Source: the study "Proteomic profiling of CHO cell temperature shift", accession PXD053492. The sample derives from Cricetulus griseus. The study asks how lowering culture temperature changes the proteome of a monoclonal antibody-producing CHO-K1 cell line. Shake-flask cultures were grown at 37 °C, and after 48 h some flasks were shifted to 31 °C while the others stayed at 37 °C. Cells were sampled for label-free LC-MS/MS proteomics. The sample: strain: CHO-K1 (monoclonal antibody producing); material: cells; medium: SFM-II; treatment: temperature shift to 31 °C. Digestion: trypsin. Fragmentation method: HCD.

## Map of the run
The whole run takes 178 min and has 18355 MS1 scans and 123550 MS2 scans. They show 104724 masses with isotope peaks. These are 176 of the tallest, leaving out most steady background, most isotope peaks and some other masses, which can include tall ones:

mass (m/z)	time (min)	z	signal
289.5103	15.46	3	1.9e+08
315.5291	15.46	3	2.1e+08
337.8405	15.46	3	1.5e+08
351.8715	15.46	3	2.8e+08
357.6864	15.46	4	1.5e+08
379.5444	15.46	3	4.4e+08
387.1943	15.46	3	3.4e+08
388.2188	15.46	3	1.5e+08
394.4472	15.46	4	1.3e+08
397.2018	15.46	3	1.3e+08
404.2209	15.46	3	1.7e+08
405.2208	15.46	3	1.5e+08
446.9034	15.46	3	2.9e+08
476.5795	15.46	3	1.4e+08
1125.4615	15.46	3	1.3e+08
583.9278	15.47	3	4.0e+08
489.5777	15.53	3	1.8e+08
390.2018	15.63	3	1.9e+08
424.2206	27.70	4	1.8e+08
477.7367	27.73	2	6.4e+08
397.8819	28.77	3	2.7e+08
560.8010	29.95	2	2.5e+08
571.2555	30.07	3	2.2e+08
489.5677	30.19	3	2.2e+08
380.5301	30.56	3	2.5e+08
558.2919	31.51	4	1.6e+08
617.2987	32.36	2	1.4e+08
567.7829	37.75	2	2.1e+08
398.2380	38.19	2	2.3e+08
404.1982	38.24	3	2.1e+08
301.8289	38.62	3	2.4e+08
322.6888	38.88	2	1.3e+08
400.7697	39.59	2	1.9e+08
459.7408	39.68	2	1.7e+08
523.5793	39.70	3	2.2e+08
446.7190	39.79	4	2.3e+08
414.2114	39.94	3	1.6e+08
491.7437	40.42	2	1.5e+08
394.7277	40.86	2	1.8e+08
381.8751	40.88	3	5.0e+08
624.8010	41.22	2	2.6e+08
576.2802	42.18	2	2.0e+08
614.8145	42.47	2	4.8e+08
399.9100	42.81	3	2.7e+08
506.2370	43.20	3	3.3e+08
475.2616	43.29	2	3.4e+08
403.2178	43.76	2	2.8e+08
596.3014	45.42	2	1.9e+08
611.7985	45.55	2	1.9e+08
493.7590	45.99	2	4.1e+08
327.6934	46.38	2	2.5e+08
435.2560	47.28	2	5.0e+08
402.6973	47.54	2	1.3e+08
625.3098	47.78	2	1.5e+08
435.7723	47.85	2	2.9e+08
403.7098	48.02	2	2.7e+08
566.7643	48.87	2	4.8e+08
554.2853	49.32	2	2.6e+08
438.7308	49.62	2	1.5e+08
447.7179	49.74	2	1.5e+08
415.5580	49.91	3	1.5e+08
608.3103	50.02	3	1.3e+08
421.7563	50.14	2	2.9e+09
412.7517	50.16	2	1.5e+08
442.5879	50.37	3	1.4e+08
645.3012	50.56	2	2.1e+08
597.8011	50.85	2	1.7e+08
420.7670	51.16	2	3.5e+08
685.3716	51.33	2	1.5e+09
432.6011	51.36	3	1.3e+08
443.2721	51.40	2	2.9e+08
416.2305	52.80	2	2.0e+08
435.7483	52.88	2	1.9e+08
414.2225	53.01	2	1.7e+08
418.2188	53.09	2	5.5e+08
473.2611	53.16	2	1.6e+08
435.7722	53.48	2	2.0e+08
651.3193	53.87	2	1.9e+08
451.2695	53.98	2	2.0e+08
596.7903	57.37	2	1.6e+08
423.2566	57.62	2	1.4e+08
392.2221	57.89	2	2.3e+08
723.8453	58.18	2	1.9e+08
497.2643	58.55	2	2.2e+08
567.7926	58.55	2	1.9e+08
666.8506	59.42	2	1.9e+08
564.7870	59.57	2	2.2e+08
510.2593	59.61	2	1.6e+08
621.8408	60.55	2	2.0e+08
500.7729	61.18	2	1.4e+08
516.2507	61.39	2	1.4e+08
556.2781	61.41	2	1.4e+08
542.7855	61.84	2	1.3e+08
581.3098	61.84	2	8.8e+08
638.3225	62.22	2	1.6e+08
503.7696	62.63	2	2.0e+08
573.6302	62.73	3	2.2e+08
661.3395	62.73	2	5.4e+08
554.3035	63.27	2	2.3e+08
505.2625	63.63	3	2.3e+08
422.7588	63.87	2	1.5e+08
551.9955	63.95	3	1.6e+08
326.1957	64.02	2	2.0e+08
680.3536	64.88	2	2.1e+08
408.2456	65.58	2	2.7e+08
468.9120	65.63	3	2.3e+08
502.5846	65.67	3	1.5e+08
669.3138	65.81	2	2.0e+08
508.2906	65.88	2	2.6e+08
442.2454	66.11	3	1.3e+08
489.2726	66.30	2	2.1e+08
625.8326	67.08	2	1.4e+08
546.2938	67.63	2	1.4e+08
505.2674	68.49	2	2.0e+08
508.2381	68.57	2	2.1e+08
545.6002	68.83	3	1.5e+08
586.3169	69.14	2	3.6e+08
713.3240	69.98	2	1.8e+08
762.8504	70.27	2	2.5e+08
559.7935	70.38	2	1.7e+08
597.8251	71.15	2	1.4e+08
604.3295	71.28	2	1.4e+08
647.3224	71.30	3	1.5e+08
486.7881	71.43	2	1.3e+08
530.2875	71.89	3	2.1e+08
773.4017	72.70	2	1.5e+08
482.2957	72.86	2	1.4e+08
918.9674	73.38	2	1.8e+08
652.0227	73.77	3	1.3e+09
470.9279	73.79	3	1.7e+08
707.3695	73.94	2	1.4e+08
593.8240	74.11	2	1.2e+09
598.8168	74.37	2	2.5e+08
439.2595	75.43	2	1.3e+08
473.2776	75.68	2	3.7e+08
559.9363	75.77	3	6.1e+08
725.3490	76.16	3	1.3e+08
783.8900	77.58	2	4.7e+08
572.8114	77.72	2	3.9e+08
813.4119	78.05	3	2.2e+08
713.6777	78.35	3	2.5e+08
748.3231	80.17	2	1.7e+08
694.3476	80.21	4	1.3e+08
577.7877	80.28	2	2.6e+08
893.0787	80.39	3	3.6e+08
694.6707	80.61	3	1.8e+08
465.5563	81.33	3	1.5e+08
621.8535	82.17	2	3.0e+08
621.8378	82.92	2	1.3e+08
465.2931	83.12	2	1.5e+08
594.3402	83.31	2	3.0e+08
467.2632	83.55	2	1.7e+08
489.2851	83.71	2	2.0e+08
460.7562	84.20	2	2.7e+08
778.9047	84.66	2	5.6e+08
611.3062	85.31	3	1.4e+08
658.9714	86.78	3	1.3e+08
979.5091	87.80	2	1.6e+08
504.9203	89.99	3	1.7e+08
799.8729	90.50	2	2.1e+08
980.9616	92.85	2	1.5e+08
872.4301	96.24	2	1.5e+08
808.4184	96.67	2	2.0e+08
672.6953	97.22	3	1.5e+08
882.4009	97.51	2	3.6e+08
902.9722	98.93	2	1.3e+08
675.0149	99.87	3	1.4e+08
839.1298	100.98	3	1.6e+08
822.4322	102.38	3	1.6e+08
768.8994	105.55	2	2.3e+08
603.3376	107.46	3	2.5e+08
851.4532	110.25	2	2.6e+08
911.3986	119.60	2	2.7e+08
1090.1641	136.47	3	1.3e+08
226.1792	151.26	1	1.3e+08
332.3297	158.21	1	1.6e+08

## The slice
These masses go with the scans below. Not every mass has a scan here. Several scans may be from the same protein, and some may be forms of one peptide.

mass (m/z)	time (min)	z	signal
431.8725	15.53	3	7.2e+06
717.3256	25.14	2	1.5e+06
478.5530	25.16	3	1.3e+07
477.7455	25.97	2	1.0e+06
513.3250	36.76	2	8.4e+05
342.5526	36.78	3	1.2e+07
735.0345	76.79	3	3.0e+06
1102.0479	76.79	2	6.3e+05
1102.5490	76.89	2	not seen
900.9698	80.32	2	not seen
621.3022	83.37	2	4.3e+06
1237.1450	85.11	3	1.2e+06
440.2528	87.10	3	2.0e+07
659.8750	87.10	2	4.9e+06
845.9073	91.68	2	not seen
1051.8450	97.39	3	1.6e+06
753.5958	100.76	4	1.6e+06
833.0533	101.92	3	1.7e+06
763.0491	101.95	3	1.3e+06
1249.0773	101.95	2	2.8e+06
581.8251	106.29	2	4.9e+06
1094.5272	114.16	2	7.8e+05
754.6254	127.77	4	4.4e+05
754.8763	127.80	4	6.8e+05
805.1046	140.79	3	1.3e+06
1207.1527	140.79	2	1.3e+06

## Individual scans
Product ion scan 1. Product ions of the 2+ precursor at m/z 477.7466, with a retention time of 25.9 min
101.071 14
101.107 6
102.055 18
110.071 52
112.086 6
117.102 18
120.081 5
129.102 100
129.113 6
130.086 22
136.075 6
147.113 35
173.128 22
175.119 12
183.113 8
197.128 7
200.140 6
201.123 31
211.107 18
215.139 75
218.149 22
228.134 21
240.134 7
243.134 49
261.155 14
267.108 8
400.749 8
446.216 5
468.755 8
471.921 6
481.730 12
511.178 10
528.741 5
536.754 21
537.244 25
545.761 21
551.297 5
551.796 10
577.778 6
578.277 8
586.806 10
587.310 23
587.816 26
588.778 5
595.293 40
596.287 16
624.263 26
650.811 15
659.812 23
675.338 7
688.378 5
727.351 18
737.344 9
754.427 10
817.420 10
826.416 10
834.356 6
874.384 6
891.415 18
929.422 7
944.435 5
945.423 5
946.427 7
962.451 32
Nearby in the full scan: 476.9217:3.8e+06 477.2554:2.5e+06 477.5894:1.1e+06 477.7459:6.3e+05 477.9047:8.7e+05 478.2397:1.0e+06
Labelled peaks:
mz,ion
147.113,y_1
218.149,y_2
688.378,y_6
817.420,y_7
267.108,b_2
511.178,b_4
624.263,b_5
737.344,b_6
129.102,y_1-H2O
130.086,y_1-NH3
200.140,y_2-H2O
201.123,y_2-NH3
101.107,imm(K)
102.055,imm(E)
110.071,imm(H)
Leading candidate: HEDELIAK
Confidence in the match: secure

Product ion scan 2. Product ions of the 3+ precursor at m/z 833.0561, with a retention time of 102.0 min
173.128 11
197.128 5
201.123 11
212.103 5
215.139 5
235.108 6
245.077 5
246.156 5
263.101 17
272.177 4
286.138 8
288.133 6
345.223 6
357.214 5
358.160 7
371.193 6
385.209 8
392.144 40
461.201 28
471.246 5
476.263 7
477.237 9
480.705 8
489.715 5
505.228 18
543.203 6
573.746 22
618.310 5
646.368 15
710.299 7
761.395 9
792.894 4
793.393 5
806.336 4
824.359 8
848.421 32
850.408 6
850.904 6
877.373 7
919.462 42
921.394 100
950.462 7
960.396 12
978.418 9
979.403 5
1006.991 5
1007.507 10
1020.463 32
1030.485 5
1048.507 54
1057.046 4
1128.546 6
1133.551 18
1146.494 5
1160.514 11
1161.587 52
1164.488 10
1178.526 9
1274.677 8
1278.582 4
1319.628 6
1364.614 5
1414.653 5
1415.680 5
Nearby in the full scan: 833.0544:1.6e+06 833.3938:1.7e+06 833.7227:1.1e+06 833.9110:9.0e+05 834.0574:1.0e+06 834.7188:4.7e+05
Labelled peaks:
mz,ion
710.299,y_6
921.394,y_8
461.201,y_8++
1020.463,y_9
1133.551,y_10
1319.628,y_11
201.123,b_2
385.209,b_4
1178.526,b_12
1364.614,b_13
806.336,y_7-H2O
1160.514,b_12-H2O
173.128,a_2
357.214,a_4
286.138,int TPS
543.203,int PNSED
Leading candidate: VTPSDSSGFQATWIVPNSEDMTK
Confidence in the match: probable
Likely co-fragmented peptide: FDEILEASDGIMVAR [z=2] - y_2 246.156, b_2 263.101, y_3 345.223, b_3 392.144, y_4 476.263, b_4 505.228, b_5 618.310, y_6 646.368, y_7 761.395, y_8 848.421, y_9 919.462, y_10 1048.507, y_11 1161.587, y_12 1274.677

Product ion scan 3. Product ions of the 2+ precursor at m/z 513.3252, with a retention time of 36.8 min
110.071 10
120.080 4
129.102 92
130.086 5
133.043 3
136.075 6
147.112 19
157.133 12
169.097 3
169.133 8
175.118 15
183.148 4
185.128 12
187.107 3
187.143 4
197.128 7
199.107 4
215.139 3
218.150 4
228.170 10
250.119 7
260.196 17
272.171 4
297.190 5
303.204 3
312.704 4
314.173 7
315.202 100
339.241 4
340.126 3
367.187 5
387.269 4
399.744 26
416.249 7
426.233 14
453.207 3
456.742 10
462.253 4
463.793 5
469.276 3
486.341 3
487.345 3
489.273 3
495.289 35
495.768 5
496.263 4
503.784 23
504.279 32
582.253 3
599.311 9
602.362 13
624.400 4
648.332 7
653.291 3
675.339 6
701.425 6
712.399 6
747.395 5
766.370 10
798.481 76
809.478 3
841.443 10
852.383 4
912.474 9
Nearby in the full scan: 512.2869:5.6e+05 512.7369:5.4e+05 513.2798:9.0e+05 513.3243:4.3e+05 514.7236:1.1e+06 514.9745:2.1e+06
Labelled peaks:
mz,ion
175.118,y_1
489.273,y_4
602.362,y_5
701.425,y_6
798.481,y_7
399.744,y_7++
463.793,y_8++
228.170,b_2
Leading candidate: VKPVLNSIR
Confidence in the match: secure
Likely co-fragmented peptide: LAELHSDLK [z=2] - y_1 147.112, b_2 185.128, y_2 260.196, b_3 314.173, y_4 462.253, y_5 599.311, y_6 712.399, b_7 766.370, y_7 841.443, y_8 912.474

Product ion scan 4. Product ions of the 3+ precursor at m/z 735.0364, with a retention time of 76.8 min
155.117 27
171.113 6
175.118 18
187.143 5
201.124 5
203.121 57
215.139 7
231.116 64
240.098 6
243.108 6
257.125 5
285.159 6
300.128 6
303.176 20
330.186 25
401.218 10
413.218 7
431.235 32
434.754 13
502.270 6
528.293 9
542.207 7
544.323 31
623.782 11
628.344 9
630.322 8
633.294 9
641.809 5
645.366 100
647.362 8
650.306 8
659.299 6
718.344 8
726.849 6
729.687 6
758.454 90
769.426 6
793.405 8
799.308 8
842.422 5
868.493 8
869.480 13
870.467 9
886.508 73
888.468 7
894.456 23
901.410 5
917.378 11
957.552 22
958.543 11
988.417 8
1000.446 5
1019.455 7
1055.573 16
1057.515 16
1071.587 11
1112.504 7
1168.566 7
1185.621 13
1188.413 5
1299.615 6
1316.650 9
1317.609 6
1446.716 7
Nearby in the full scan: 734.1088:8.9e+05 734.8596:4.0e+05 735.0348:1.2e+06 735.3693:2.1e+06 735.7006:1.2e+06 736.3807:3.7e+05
Labelled peaks:
mz,ion
175.118,y_1
303.176,y_2
431.235,y_3
544.323,y_4
645.366,y_5
758.454,y_6
886.508,y_7
957.552,y_8
1071.587,y_9
1185.621,y_10
1316.650,y_11
231.116,b_2
330.186,b_3
401.218,b_4
502.270,b_5
630.322,b_6
1317.609,b_12
628.344,y_5-NH3
868.493,y_7-H2O
869.480,y_7-NH3
434.754,y_7-H2O++
842.422,y_14-H2O++
1000.446,b_9-H2O
203.121,a_2
171.113,int VA
187.143,int LT-CO
215.139,int LT
257.125,int QQ
300.128,int NNA
Leading candidate: VMVATQQEMNNAQLTLQQR
Confidence in the match: secure

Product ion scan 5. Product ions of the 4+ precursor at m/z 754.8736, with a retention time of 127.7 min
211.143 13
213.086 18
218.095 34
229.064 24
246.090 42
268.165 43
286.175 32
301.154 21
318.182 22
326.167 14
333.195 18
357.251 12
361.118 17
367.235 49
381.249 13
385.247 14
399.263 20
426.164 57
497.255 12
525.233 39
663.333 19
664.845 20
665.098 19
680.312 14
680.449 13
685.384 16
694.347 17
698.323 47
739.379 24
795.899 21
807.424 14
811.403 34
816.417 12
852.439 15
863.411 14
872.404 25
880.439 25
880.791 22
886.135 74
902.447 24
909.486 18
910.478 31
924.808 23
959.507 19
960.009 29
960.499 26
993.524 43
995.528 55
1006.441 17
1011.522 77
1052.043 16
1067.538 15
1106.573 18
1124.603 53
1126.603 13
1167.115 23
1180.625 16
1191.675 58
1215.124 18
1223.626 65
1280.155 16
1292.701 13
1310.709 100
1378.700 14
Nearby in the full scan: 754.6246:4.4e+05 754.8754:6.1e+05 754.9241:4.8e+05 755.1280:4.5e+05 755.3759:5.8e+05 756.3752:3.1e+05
Labelled peaks:
mz,ion
333.195,y_2
663.333,y_11++
909.486,y_15++
960.009,y_16++
995.528,y_17++
1052.043,y_18++
1223.626,y_21++
1280.155,y_22++
886.135,y_23+++
246.090,b_2
361.118,b_3
1215.124,y_21-NH3++
229.064,b_2-NH3
218.095,a_2
399.263,int IATL
Leading candidate: NMDPLNDNIATLLHQ[Deamidated]SSDKFVSELWK
Confidence in the match: outside chance

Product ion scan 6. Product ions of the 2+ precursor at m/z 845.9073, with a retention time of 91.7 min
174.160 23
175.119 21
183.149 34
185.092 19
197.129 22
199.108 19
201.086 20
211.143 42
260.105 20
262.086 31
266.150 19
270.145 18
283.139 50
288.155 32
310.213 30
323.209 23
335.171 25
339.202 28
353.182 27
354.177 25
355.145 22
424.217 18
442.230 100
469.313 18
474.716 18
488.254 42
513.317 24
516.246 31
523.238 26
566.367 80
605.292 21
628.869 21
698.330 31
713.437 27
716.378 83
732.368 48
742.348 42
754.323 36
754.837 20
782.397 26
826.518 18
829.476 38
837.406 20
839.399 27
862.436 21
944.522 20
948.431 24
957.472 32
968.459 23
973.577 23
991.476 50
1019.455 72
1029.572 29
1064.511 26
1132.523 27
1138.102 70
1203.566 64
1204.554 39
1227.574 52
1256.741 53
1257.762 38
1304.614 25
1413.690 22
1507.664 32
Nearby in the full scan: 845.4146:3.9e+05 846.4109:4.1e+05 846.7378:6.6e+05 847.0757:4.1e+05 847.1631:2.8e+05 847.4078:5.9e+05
Labelled peaks:
mz,ion
488.254,y_4
605.292,b_5
862.436,b_8
991.476,b_9
1203.566,b_11
1413.690,b_13
260.105,y_2-H2O
837.406,precursor-NH3++
Leading candidate: RYLGDASVEPDPLQM
Confidence in the match: favoured

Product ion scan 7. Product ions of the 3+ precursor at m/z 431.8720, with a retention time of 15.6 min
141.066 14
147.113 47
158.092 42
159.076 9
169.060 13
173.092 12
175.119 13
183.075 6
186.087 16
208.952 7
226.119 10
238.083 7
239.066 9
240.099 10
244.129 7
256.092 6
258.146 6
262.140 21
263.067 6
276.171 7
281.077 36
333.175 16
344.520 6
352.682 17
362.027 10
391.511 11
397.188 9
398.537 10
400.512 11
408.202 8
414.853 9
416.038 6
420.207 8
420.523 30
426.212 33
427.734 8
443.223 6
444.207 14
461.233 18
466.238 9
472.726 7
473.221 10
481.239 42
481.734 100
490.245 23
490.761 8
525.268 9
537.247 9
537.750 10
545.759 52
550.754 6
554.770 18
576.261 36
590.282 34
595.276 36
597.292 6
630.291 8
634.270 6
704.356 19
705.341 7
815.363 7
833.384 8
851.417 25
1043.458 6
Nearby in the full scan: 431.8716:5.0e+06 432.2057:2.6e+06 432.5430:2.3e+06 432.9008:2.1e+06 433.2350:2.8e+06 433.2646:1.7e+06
Labelled peaks:
mz,ion
147.113,y_1
262.140,y_2
333.175,y_3
461.233,y_4
576.261,y_5
704.356,y_6
352.682,y_6++
851.417,y_7
426.212,y_7++
490.245,y_8++
554.770,y_9++
590.282,y_10++
186.087,b_2
833.384,b_7
244.129,y_2-H2O
443.223,y_4-H2O
444.207,y_4-NH3
481.239,y_8-H2O++
481.734,y_8-NH3++
545.759,y_9-H2O++
169.060,b_2-NH3
815.363,b_7-H2O
158.092,a_2
276.171,int FK
Leading candidate: NAEQFKDQADK
Confidence in the match: secure

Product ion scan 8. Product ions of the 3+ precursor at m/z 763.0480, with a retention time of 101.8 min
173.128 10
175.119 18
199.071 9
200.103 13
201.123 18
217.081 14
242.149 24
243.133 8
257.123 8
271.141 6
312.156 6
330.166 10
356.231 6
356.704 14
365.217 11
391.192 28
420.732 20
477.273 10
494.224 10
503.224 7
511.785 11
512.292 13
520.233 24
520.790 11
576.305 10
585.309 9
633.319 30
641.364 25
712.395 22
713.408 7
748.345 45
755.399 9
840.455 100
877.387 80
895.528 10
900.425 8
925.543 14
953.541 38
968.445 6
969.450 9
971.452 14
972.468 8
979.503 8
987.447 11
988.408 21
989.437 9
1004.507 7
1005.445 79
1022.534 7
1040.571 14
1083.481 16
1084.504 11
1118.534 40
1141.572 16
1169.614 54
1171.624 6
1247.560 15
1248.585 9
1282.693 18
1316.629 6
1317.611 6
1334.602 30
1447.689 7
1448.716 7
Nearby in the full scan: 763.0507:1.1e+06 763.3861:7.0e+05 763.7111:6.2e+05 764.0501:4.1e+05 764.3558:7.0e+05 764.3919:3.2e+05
Labelled peaks:
mz,ion
175.119,y_1
391.192,y_3
520.233,y_4
633.319,y_5
748.345,y_6
877.387,y_7
1005.445,y_8
503.224,y_8++
1118.534,y_9
1247.560,y_10
1334.602,y_11
1447.689,y_12
641.364,b_5
712.395,b_6
356.704,b_6++
840.455,b_7
420.732,b_7++
953.541,b_8
477.273,b_8++
1040.571,b_9
520.790,b_9++
1169.614,b_10
585.309,b_10++
1282.693,b_11
987.447,y_8-H2O
988.408,y_8-NH3
494.224,y_8-H2O++
511.785,b_9-H2O++
576.305,b_10-H2O++
925.543,a_8
173.128,int IS-CO
199.071,int SE-H2O
200.103,int AQ
201.123,int IS
217.081,int SE
242.149,int QI
243.133,int EL
312.156,int ISE-H2O
330.166,int ISE
Leading candidate: IRELEAQISELQEDLESER
Confidence in the match: secure

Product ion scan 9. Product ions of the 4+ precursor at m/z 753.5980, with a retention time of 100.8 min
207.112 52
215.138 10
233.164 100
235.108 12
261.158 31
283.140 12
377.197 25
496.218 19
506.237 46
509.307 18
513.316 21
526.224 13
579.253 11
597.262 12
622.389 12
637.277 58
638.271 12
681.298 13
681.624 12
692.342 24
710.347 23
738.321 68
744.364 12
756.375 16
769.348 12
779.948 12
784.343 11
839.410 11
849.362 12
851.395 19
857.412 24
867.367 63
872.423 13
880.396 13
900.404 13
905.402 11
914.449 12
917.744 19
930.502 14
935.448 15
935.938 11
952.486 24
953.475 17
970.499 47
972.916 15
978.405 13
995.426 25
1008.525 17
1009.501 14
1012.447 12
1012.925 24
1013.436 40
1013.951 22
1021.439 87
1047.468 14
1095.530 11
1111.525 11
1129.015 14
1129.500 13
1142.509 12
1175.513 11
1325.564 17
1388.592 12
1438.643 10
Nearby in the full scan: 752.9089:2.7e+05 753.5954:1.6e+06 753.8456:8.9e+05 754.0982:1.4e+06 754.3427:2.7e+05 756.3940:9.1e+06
Labelled peaks:
mz,ion
377.197,y_3
506.237,y_4
637.277,y_5
738.321,y_6
867.367,y_7
995.426,y_8
1142.509,y_9
972.916,y_16++
1021.439,y_17++
681.298,y_17+++
917.744,y_24+++
261.158,b_2
756.375,b_7
857.412,b_8
970.499,b_9
935.448,b_17++
849.362,y_7-H2O
978.405,y_8-NH3
1012.447,y_17-H2O++
1012.925,y_17-NH3++
839.410,b_8-H2O
952.486,b_9-H2O
953.475,b_9-NH3
1129.015,b_20-NH3++
233.164,a_2
215.138,int TI
283.140,int PGQ
526.224,int PGQQD
Leading candidate: FLSN[Deamidated]GHVTIPGQQDKDMFQETMEAMR
Confidence in the match: probable

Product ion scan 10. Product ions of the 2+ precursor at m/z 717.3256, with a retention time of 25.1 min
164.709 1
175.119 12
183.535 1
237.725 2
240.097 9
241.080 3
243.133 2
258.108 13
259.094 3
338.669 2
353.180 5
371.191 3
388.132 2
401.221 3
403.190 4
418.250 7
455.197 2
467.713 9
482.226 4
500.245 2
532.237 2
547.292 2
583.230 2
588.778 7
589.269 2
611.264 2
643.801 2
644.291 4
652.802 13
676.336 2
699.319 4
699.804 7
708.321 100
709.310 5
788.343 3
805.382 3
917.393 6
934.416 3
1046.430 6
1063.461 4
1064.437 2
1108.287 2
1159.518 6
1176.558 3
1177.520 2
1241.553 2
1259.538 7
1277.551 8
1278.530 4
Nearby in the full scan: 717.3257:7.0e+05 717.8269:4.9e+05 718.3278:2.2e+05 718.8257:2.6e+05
Labelled peaks:
mz,ion
175.119,y_1
418.250,y_3
547.292,y_4
676.336,y_5
338.669,y_5++
805.382,y_6
403.190,y_6++
934.416,y_7
467.713,y_7++
1063.461,y_8
532.237,y_8++
1176.558,y_9
588.778,y_9++
652.802,y_10++
258.108,b_2
371.191,b_3
1259.538,b_10
401.221,y_3-NH3
788.343,y_6-NH3
917.393,y_7-NH3
1046.430,y_8-NH3
1159.518,y_9-NH3
643.801,y_10-H2O++
644.291,y_10-NH3++
240.097,b_2-H2O
241.080,b_2-NH3
353.180,b_3-H2O
482.226,b_4-H2O
611.264,b_5-H2O
708.321,precursor-H2O++
243.133,int LE
259.094,int EE
388.132,int EEE
Leading candidate: EQLEEEEESRR
Confidence in the match: secure

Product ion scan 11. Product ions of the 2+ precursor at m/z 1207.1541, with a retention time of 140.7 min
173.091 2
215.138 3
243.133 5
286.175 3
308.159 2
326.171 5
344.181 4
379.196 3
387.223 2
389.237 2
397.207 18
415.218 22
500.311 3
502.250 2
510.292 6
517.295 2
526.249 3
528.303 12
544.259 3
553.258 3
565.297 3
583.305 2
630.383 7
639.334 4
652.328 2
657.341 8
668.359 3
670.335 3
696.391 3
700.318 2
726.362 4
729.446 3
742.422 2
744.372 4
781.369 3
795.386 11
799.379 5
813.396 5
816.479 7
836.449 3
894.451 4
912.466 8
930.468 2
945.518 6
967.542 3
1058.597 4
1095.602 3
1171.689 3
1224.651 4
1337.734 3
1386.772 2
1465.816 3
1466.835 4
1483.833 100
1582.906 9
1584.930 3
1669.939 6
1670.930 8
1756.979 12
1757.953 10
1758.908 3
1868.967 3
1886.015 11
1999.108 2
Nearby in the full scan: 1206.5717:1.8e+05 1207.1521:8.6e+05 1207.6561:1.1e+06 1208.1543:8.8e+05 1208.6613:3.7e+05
Labelled peaks:
mz,ion
389.237,y_3
517.295,y_4
630.383,y_5
729.446,y_6
816.479,y_7
945.518,y_8
1058.597,y_9
1171.689,y_10
1386.772,y_12
1483.833,y_13
742.422,y_13++
1582.906,y_14
1669.939,y_15
1756.979,y_16
1886.015,y_17
1999.108,y_18
243.133,b_2
344.181,b_3
415.218,b_4
528.303,b_5
657.341,b_6
744.372,b_7
930.468,b_9
1465.816,y_13-H2O
1466.835,y_13-NH3
1868.967,y_17-NH3
326.171,b_3-H2O
397.207,b_4-H2O
510.292,b_5-H2O
639.334,b_6-H2O
726.362,b_7-H2O
813.396,b_8-H2O
912.466,b_9-H2O
215.138,a_2
387.223,a_4
173.091,int TA
286.175,int ITA
668.359,int PSQLLE
1670.930,y_15 iso1
Leading candidate: EITAIESSVPSQLLESVLQELK
Confidence in the match: secure

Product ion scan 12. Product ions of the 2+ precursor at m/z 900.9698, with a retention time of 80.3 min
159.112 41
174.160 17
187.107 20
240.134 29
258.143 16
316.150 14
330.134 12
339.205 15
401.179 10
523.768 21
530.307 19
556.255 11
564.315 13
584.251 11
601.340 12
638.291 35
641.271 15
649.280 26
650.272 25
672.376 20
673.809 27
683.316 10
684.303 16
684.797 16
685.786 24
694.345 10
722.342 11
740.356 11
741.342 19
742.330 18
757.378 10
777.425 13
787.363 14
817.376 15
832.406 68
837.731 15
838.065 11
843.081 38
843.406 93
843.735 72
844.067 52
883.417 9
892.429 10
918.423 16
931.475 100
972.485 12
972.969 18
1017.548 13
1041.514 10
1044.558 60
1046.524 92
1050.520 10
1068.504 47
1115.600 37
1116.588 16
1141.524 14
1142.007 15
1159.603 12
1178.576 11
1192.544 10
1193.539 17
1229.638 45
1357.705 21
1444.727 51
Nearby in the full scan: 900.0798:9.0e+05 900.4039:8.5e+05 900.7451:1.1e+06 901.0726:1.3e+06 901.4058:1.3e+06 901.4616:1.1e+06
Labelled peaks:
mz,ion
530.307,y_5
601.340,y_6
672.376,y_7
832.406,y_8
931.475,y_9
1044.558,y_10
1115.600,y_11
1229.638,y_12
1357.705,y_13
1444.727,y_14
258.143,b_3
757.378,b_8
240.134,b_3-H2O
339.205,b_4-H2O
740.356,b_8-NH3
401.179,int SQNA
Leading candidate: VASVSQNAIVC[Carbamidomethyl]AAGNIAR
Confidence in the match: secure

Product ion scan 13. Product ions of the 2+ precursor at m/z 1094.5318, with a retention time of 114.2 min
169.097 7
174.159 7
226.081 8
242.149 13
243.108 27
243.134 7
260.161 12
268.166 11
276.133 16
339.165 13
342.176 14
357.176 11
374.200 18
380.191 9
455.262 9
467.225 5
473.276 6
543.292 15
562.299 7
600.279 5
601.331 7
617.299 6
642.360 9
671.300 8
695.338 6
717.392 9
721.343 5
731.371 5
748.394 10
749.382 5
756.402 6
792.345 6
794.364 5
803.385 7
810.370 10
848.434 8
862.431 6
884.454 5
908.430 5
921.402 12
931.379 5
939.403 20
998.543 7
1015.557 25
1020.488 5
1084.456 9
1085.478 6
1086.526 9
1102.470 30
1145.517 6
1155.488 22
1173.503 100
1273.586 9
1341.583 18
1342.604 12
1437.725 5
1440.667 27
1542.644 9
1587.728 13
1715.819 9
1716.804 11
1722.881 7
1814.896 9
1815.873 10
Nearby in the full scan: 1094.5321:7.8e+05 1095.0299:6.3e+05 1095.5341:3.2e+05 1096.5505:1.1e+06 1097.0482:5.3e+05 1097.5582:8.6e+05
Labelled peaks:
mz,ion
260.161,y_2
374.200,y_3
473.276,y_4
601.331,y_5
748.394,y_6
1015.557,y_9
243.134,b_2
380.191,b_3
467.225,b_4
695.338,b_6
810.370,b_7
939.403,b_8
1102.470,b_9
1173.503,b_10
1341.583,b_12
671.300,b_12++
1440.667,b_13
1587.728,b_14
794.364,b_14++
1715.819,b_15
242.149,y_2-H2O
357.176,y_3-NH3
455.262,y_4-H2O
731.371,y_6-NH3
998.543,y_9-NH3
562.299,b_5-H2O
792.345,b_7-H2O
921.402,b_8-H2O
1084.456,b_9-H2O
1155.488,b_10-H2O
1020.488,b_18-NH3++
1145.517,a_10
169.097,int AP
243.108,int NQ
268.166,int PAV
276.133,int FQ
342.176,int QVN
543.292,int PAVFQ
642.360,int PAVFQV
Leading candidate: ELHSIDDEYAPAVFQVNQL
Confidence in the match: secure

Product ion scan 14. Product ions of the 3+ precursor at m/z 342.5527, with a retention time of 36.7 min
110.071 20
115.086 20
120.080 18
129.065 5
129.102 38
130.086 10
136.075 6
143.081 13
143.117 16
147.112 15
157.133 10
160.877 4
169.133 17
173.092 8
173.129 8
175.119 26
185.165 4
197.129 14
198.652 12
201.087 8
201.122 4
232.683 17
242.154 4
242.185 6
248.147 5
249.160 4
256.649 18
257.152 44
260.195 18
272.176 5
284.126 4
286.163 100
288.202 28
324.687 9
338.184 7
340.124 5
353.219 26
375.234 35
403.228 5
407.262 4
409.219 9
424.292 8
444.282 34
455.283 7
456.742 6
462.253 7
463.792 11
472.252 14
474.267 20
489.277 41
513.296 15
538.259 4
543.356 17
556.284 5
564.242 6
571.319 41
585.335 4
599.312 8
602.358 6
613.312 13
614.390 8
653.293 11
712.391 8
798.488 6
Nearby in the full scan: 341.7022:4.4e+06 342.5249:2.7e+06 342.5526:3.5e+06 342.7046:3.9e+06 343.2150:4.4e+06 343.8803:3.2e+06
Same neutral mass as scan 3, in a different charge state and at about the same time. Shared peaks include that scan's y_1, y_4, y_5, y_7 and y_8++.
Labelled peaks:
mz,ion
175.119,y_1
288.202,y_2
375.234,y_3
489.277,y_4
602.358,y_5
798.488,y_7
463.792,y_8++
424.292,b_4
472.252,y_4-NH3
585.335,y_5-NH3
455.283,y_8-NH3++
407.262,b_4-NH3
Leading candidate: VKPVLNSIR
Confidence in the match: secure

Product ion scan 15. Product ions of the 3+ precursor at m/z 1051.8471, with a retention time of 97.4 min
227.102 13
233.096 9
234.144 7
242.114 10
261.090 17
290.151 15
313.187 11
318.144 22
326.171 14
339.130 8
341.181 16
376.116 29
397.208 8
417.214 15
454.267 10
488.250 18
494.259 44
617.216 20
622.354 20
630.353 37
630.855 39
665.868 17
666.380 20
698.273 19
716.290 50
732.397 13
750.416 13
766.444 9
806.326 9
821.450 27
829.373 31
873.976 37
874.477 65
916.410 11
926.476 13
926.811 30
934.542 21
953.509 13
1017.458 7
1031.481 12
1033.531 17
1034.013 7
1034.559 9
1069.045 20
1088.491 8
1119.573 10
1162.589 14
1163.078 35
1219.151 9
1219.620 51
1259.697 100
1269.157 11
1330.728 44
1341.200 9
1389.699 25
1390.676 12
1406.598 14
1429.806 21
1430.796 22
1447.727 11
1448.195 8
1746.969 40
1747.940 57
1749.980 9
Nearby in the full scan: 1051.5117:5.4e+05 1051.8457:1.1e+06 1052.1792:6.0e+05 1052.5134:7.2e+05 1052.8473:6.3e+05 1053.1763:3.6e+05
Labelled peaks: none
Leading candidate: unidentified

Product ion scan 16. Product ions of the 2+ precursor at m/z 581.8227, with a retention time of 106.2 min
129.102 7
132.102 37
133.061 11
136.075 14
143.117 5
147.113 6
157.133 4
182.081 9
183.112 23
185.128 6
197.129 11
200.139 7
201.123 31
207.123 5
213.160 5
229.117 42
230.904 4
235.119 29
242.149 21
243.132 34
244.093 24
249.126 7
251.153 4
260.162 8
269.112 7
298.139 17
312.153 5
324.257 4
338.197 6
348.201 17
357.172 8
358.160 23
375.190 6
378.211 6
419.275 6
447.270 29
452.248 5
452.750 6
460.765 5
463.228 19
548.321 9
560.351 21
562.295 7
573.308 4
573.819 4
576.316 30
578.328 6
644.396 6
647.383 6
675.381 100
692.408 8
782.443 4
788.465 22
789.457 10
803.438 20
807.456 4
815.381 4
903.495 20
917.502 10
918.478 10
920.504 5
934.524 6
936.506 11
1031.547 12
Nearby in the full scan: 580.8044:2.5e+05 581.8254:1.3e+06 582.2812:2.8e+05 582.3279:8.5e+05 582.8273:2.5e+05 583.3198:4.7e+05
Labelled peaks:
mz,ion
132.102,y_1
260.162,y_2
375.190,y_3
934.524,y_8
229.117,b_2
463.228,b_4
576.316,b_5
675.381,b_6
338.197,b_6++
788.465,b_7
903.495,b_8
452.248,b_8++
1031.547,b_9
242.149,y_2-H2O
243.132,y_2-NH3
357.172,y_3-H2O
358.160,y_3-NH3
917.502,y_8-NH3
201.123,a_2
548.321,a_5
647.383,a_6
573.308,precursor-NH3++
207.123,int PH-CO
213.160,int LV
235.119,int PH
244.093,int DQ
348.201,int PHL
447.270,int PHLV
560.351,int PHLVL
Leading candidate: LDPHLVLDQL
Confidence in the match: secure

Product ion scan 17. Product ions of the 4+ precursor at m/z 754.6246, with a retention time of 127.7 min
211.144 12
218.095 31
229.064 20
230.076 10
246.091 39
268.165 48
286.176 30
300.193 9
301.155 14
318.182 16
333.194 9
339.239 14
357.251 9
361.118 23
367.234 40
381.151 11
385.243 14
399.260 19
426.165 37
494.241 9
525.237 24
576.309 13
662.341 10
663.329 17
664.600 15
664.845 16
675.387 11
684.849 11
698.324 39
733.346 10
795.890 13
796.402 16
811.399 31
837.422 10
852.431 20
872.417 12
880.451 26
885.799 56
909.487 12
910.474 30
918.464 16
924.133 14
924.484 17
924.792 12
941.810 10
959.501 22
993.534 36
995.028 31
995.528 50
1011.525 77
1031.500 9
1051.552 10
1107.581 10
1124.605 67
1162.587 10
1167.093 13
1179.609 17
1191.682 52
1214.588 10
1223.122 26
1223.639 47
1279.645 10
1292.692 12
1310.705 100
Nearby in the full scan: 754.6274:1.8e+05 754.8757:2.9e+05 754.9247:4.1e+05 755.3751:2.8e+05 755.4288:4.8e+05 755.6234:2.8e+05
Labelled peaks:
mz,ion
333.194,y_2
662.341,y_5
576.309,y_9++
663.329,y_11++
795.890,y_13++
852.431,y_14++
959.501,y_16++
995.028,y_17++
1051.552,y_18++
1223.122,y_21++
1279.645,y_22++
885.799,y_23+++
664.600,y_23++++
924.133,y_24+++
246.091,b_2
361.118,b_3
1214.588,y_21-NH3++
229.064,b_2-NH3
218.095,a_2
268.165,int IAT-H2O
286.176,int IAT
399.260,int IATL
664.845,y_23++++ iso1
995.528,y_17++ iso1
Leading candidate: NMDPLNDNIATLLHQSSDKFVSELWK
Confidence in the match: secure

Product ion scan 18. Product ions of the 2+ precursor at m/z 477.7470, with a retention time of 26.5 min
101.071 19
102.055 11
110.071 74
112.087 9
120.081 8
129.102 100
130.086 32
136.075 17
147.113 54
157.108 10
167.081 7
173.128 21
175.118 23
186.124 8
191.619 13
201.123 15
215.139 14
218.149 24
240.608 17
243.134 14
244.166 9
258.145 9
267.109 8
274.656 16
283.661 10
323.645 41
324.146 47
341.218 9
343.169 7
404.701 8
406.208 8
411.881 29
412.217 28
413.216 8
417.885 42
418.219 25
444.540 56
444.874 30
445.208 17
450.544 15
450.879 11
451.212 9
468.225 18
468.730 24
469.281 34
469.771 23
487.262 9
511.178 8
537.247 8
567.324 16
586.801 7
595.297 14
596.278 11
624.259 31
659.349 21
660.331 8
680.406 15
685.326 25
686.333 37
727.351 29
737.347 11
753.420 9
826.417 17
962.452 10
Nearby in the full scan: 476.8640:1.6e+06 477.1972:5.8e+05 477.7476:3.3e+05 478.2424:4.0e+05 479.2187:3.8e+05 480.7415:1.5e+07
Same precursor as scan 1. The peaks in common include scan 1's b_2, b_4, b_5, b_6, y_1 and y_2.
Labelled peaks:
mz,ion
147.113,y_1
218.149,y_2
267.109,b_2
511.178,b_4
624.259,b_5
737.347,b_6
404.701,b_7++
129.102,y_1-H2O
130.086,y_1-NH3
201.123,y_2-NH3
102.055,imm(E)
110.071,imm(H)
Leading candidate: HEDELIAK
Confidence in the match: secure

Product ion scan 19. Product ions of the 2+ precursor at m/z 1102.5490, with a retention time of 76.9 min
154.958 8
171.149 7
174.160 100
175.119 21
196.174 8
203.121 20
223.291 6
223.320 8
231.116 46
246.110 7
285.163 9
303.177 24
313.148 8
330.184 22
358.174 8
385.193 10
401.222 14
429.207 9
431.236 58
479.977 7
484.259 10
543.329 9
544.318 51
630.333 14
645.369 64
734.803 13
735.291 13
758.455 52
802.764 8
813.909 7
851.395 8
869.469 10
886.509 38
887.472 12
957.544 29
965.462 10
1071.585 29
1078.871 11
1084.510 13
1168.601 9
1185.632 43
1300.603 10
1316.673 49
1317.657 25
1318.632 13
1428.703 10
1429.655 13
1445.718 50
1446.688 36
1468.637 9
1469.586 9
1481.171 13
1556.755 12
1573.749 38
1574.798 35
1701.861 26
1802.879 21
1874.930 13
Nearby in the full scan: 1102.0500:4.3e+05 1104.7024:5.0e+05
Labelled peaks:
mz,ion
175.119,y_1
303.177,y_2
431.236,y_3
544.318,y_4
645.369,y_5
758.455,y_6
886.509,y_7
957.544,y_8
1071.585,y_9
1185.632,y_10
1316.673,y_11
1445.718,y_12
1802.879,y_15
231.116,b_2
330.184,b_3
401.222,b_4
630.333,b_6
1168.601,y_10-NH3
1556.755,y_13-NH3
484.259,b_5-H2O
203.121,a_2
358.174,int TQQ
429.207,int ATQQ
Leading candidate: VMVATQQEMNNAQLTLQQR isolated at M+1
Confidence in the match: secure

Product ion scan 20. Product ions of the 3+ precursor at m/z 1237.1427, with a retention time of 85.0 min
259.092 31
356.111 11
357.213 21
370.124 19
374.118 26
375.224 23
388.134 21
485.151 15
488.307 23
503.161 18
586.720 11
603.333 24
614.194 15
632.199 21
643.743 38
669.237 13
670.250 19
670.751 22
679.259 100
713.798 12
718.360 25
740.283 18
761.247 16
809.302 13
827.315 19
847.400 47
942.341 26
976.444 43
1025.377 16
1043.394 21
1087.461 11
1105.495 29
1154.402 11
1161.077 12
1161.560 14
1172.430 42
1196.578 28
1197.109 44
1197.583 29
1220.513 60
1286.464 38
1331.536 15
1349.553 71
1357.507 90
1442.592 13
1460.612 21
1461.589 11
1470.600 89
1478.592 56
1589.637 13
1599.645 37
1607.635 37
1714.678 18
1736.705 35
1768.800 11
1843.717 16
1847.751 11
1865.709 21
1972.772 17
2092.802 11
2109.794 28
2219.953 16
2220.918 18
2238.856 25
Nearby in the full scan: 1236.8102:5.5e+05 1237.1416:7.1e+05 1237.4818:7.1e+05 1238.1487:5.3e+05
Labelled peaks: none
Leading candidate: unknown

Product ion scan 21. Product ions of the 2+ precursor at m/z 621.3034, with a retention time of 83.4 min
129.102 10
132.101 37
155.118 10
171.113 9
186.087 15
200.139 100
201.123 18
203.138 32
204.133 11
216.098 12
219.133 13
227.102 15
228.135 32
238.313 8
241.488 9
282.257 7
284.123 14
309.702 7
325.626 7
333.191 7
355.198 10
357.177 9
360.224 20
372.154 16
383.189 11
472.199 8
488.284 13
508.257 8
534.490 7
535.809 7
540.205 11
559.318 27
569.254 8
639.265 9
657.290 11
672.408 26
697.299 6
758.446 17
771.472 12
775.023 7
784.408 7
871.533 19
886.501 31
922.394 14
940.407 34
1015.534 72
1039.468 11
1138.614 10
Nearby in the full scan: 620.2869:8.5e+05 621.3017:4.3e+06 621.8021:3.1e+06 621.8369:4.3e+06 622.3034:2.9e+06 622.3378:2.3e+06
Labelled peaks:
mz,ion
132.101,y_1
203.138,y_2
186.087,b_2
372.154,b_4
657.290,b_7
940.407,b_10
1039.468,b_11
540.205,b_6-H2O
639.265,b_7-H2O
922.394,b_10-H2O
284.123,int GPE
383.189,int EVGP
Leading candidate: GQGEGEVGPEVAL
Confidence in the match: secure
Likely co-fragmented peptide: NIEDVIAQGVGK [z=2] - y_2 204.133, b_2 228.135, b_3 357.177, y_4 360.224, y_5 488.284, y_6 559.318, y_7 672.408, y_8 771.472, y_9 886.501

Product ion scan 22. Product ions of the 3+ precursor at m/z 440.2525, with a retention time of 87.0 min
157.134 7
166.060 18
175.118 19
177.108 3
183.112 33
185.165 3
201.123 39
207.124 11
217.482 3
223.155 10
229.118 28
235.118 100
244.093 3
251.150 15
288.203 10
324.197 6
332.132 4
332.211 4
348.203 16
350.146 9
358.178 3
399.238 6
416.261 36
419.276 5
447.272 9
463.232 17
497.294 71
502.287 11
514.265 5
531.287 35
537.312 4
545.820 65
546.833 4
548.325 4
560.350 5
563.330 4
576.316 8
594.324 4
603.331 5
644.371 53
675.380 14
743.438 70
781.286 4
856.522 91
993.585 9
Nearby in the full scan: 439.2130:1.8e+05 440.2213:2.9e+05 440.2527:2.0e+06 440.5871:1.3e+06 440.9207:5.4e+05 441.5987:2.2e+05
Compared with scan 16, this peptide measures about 156.10 Da heavier. The peaks in common include scan 16's b_2, b_4, b_5 and b_6. Shifted by that mass: scan 16's y_1 to 288.203 (y_2 here), y_2 to 416.261 (y_3 here), y_3 to 531.287 (y_4 here).
Labelled peaks:
mz,ion
175.118,y_1
288.203,y_2
416.261,y_3
531.287,y_4
644.371,y_5
743.438,y_6
856.522,y_7
993.585,y_8
497.294,y_8++
545.820,y_9++
603.331,y_10++
229.118,b_2
463.232,b_4
576.316,b_5
675.380,b_6
399.238,y_3-NH3
514.265,y_4-NH3
537.312,y_9-NH3++
594.324,y_10-H2O++
201.123,a_2
207.124,int PH-CO
223.155,int HL-CO
235.118,int PH
244.093,int DQ
251.150,int HL
348.203,int PHL
350.146,int DPH
447.272,int PHLV
560.350,int PHLVL
Leading candidate: LDPHLVLDQLR
Confidence in the match: secure

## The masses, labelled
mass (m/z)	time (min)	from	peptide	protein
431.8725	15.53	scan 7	NAEQFKDQADK	Myh9
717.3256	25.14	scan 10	EQLEEEEESRR	Myh9
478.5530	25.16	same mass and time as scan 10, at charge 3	EQLEEEEESRR	Myh9
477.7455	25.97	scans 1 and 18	HEDELIAK	Myh9
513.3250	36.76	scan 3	VKPVLNSIR	Myh9
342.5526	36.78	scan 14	VKPVLNSIR	Myh9
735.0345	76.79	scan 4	VMVATQQEMNNAQLTLQQR	Ndufb7
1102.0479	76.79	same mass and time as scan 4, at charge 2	VMVATQQEMNNAQLTLQQR	Ndufb7
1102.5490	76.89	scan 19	VMVATQQEMNNAQLTLQQR isolated at M+1	Ndufb7
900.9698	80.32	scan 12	VASVSQNAIVC[Carbamidomethyl]AAGNIAR	Nup155
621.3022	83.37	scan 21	GQGEGEVGPEVAL	Ndufb7
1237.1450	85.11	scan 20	no label	-
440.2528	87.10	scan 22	LDPHLVLDQLR	Myh9
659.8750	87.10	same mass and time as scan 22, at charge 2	LDPHLVLDQLR	Myh9
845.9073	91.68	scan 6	RYLGDASVEPDPLQM (uncertain)	Ndufb7, if the peptide is right
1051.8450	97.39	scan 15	no label	-
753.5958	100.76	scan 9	FLSN[Deamidated]GHVTIPGQQDKDMFQETMEAMR	Myh9
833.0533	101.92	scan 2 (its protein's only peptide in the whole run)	VTPSDSSGFQATWIVPNSEDMTK	Placenta-expressed transcript 1 protein (A0A3L7HSH0) (rests on one peptide)
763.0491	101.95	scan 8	IRELEAQISELQEDLESER	Myh9
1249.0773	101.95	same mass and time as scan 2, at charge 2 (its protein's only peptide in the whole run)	VTPSDSSGFQATWIVPNSEDMTK	Placenta-expressed transcript 1 protein (A0A3L7HSH0) (rests on one peptide)
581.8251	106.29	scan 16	LDPHLVLDQL	Myh9
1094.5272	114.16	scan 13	ELHSIDDEYAPAVFQVNQL	Glmp
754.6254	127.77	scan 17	NMDPLNDNIATLLHQSSDKFVSELWK	Myh9
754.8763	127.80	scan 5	NMDPLNDNIATLLHQ[Deamidated]SSDKFVSELWK (only a guess)	Myh9, if the peptide is right
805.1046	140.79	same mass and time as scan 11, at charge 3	EITAIESSVPSQLLESVLQELK	Nup155
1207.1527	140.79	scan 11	EITAIESSVPSQLLESVLQELK	Nup155

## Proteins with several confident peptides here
- Scans 1, 3, 7, 8, 9, 10, 14, 16, 17, 18 and 22: 9 peptides of Myosin-9 (Myh9, A0A3L7I2J9). These scans cover residues 302-327, 588-613, 683-693, 834-850, 1106-1124, 1343-1353 and 1857-1867 of its 1960 residues. Scan 5 may belong here too.
- Scans 4, 19 and 21: 2 peptides of NADH dehydrogenase [ubiquinone] 1 beta subcomplex subunit 7 (Ndufb7, G3HD23). These scans cover residues 38-56 and 125-137 of its 137 residues. Scan 6 may belong here too.
- Scans 11 and 12: 2 peptides of Nuclear pore complex protein Nup155 (Nup155, A0A8C2N6I4). These scans cover residues 316-333 and 695-716 of its 1392 residues.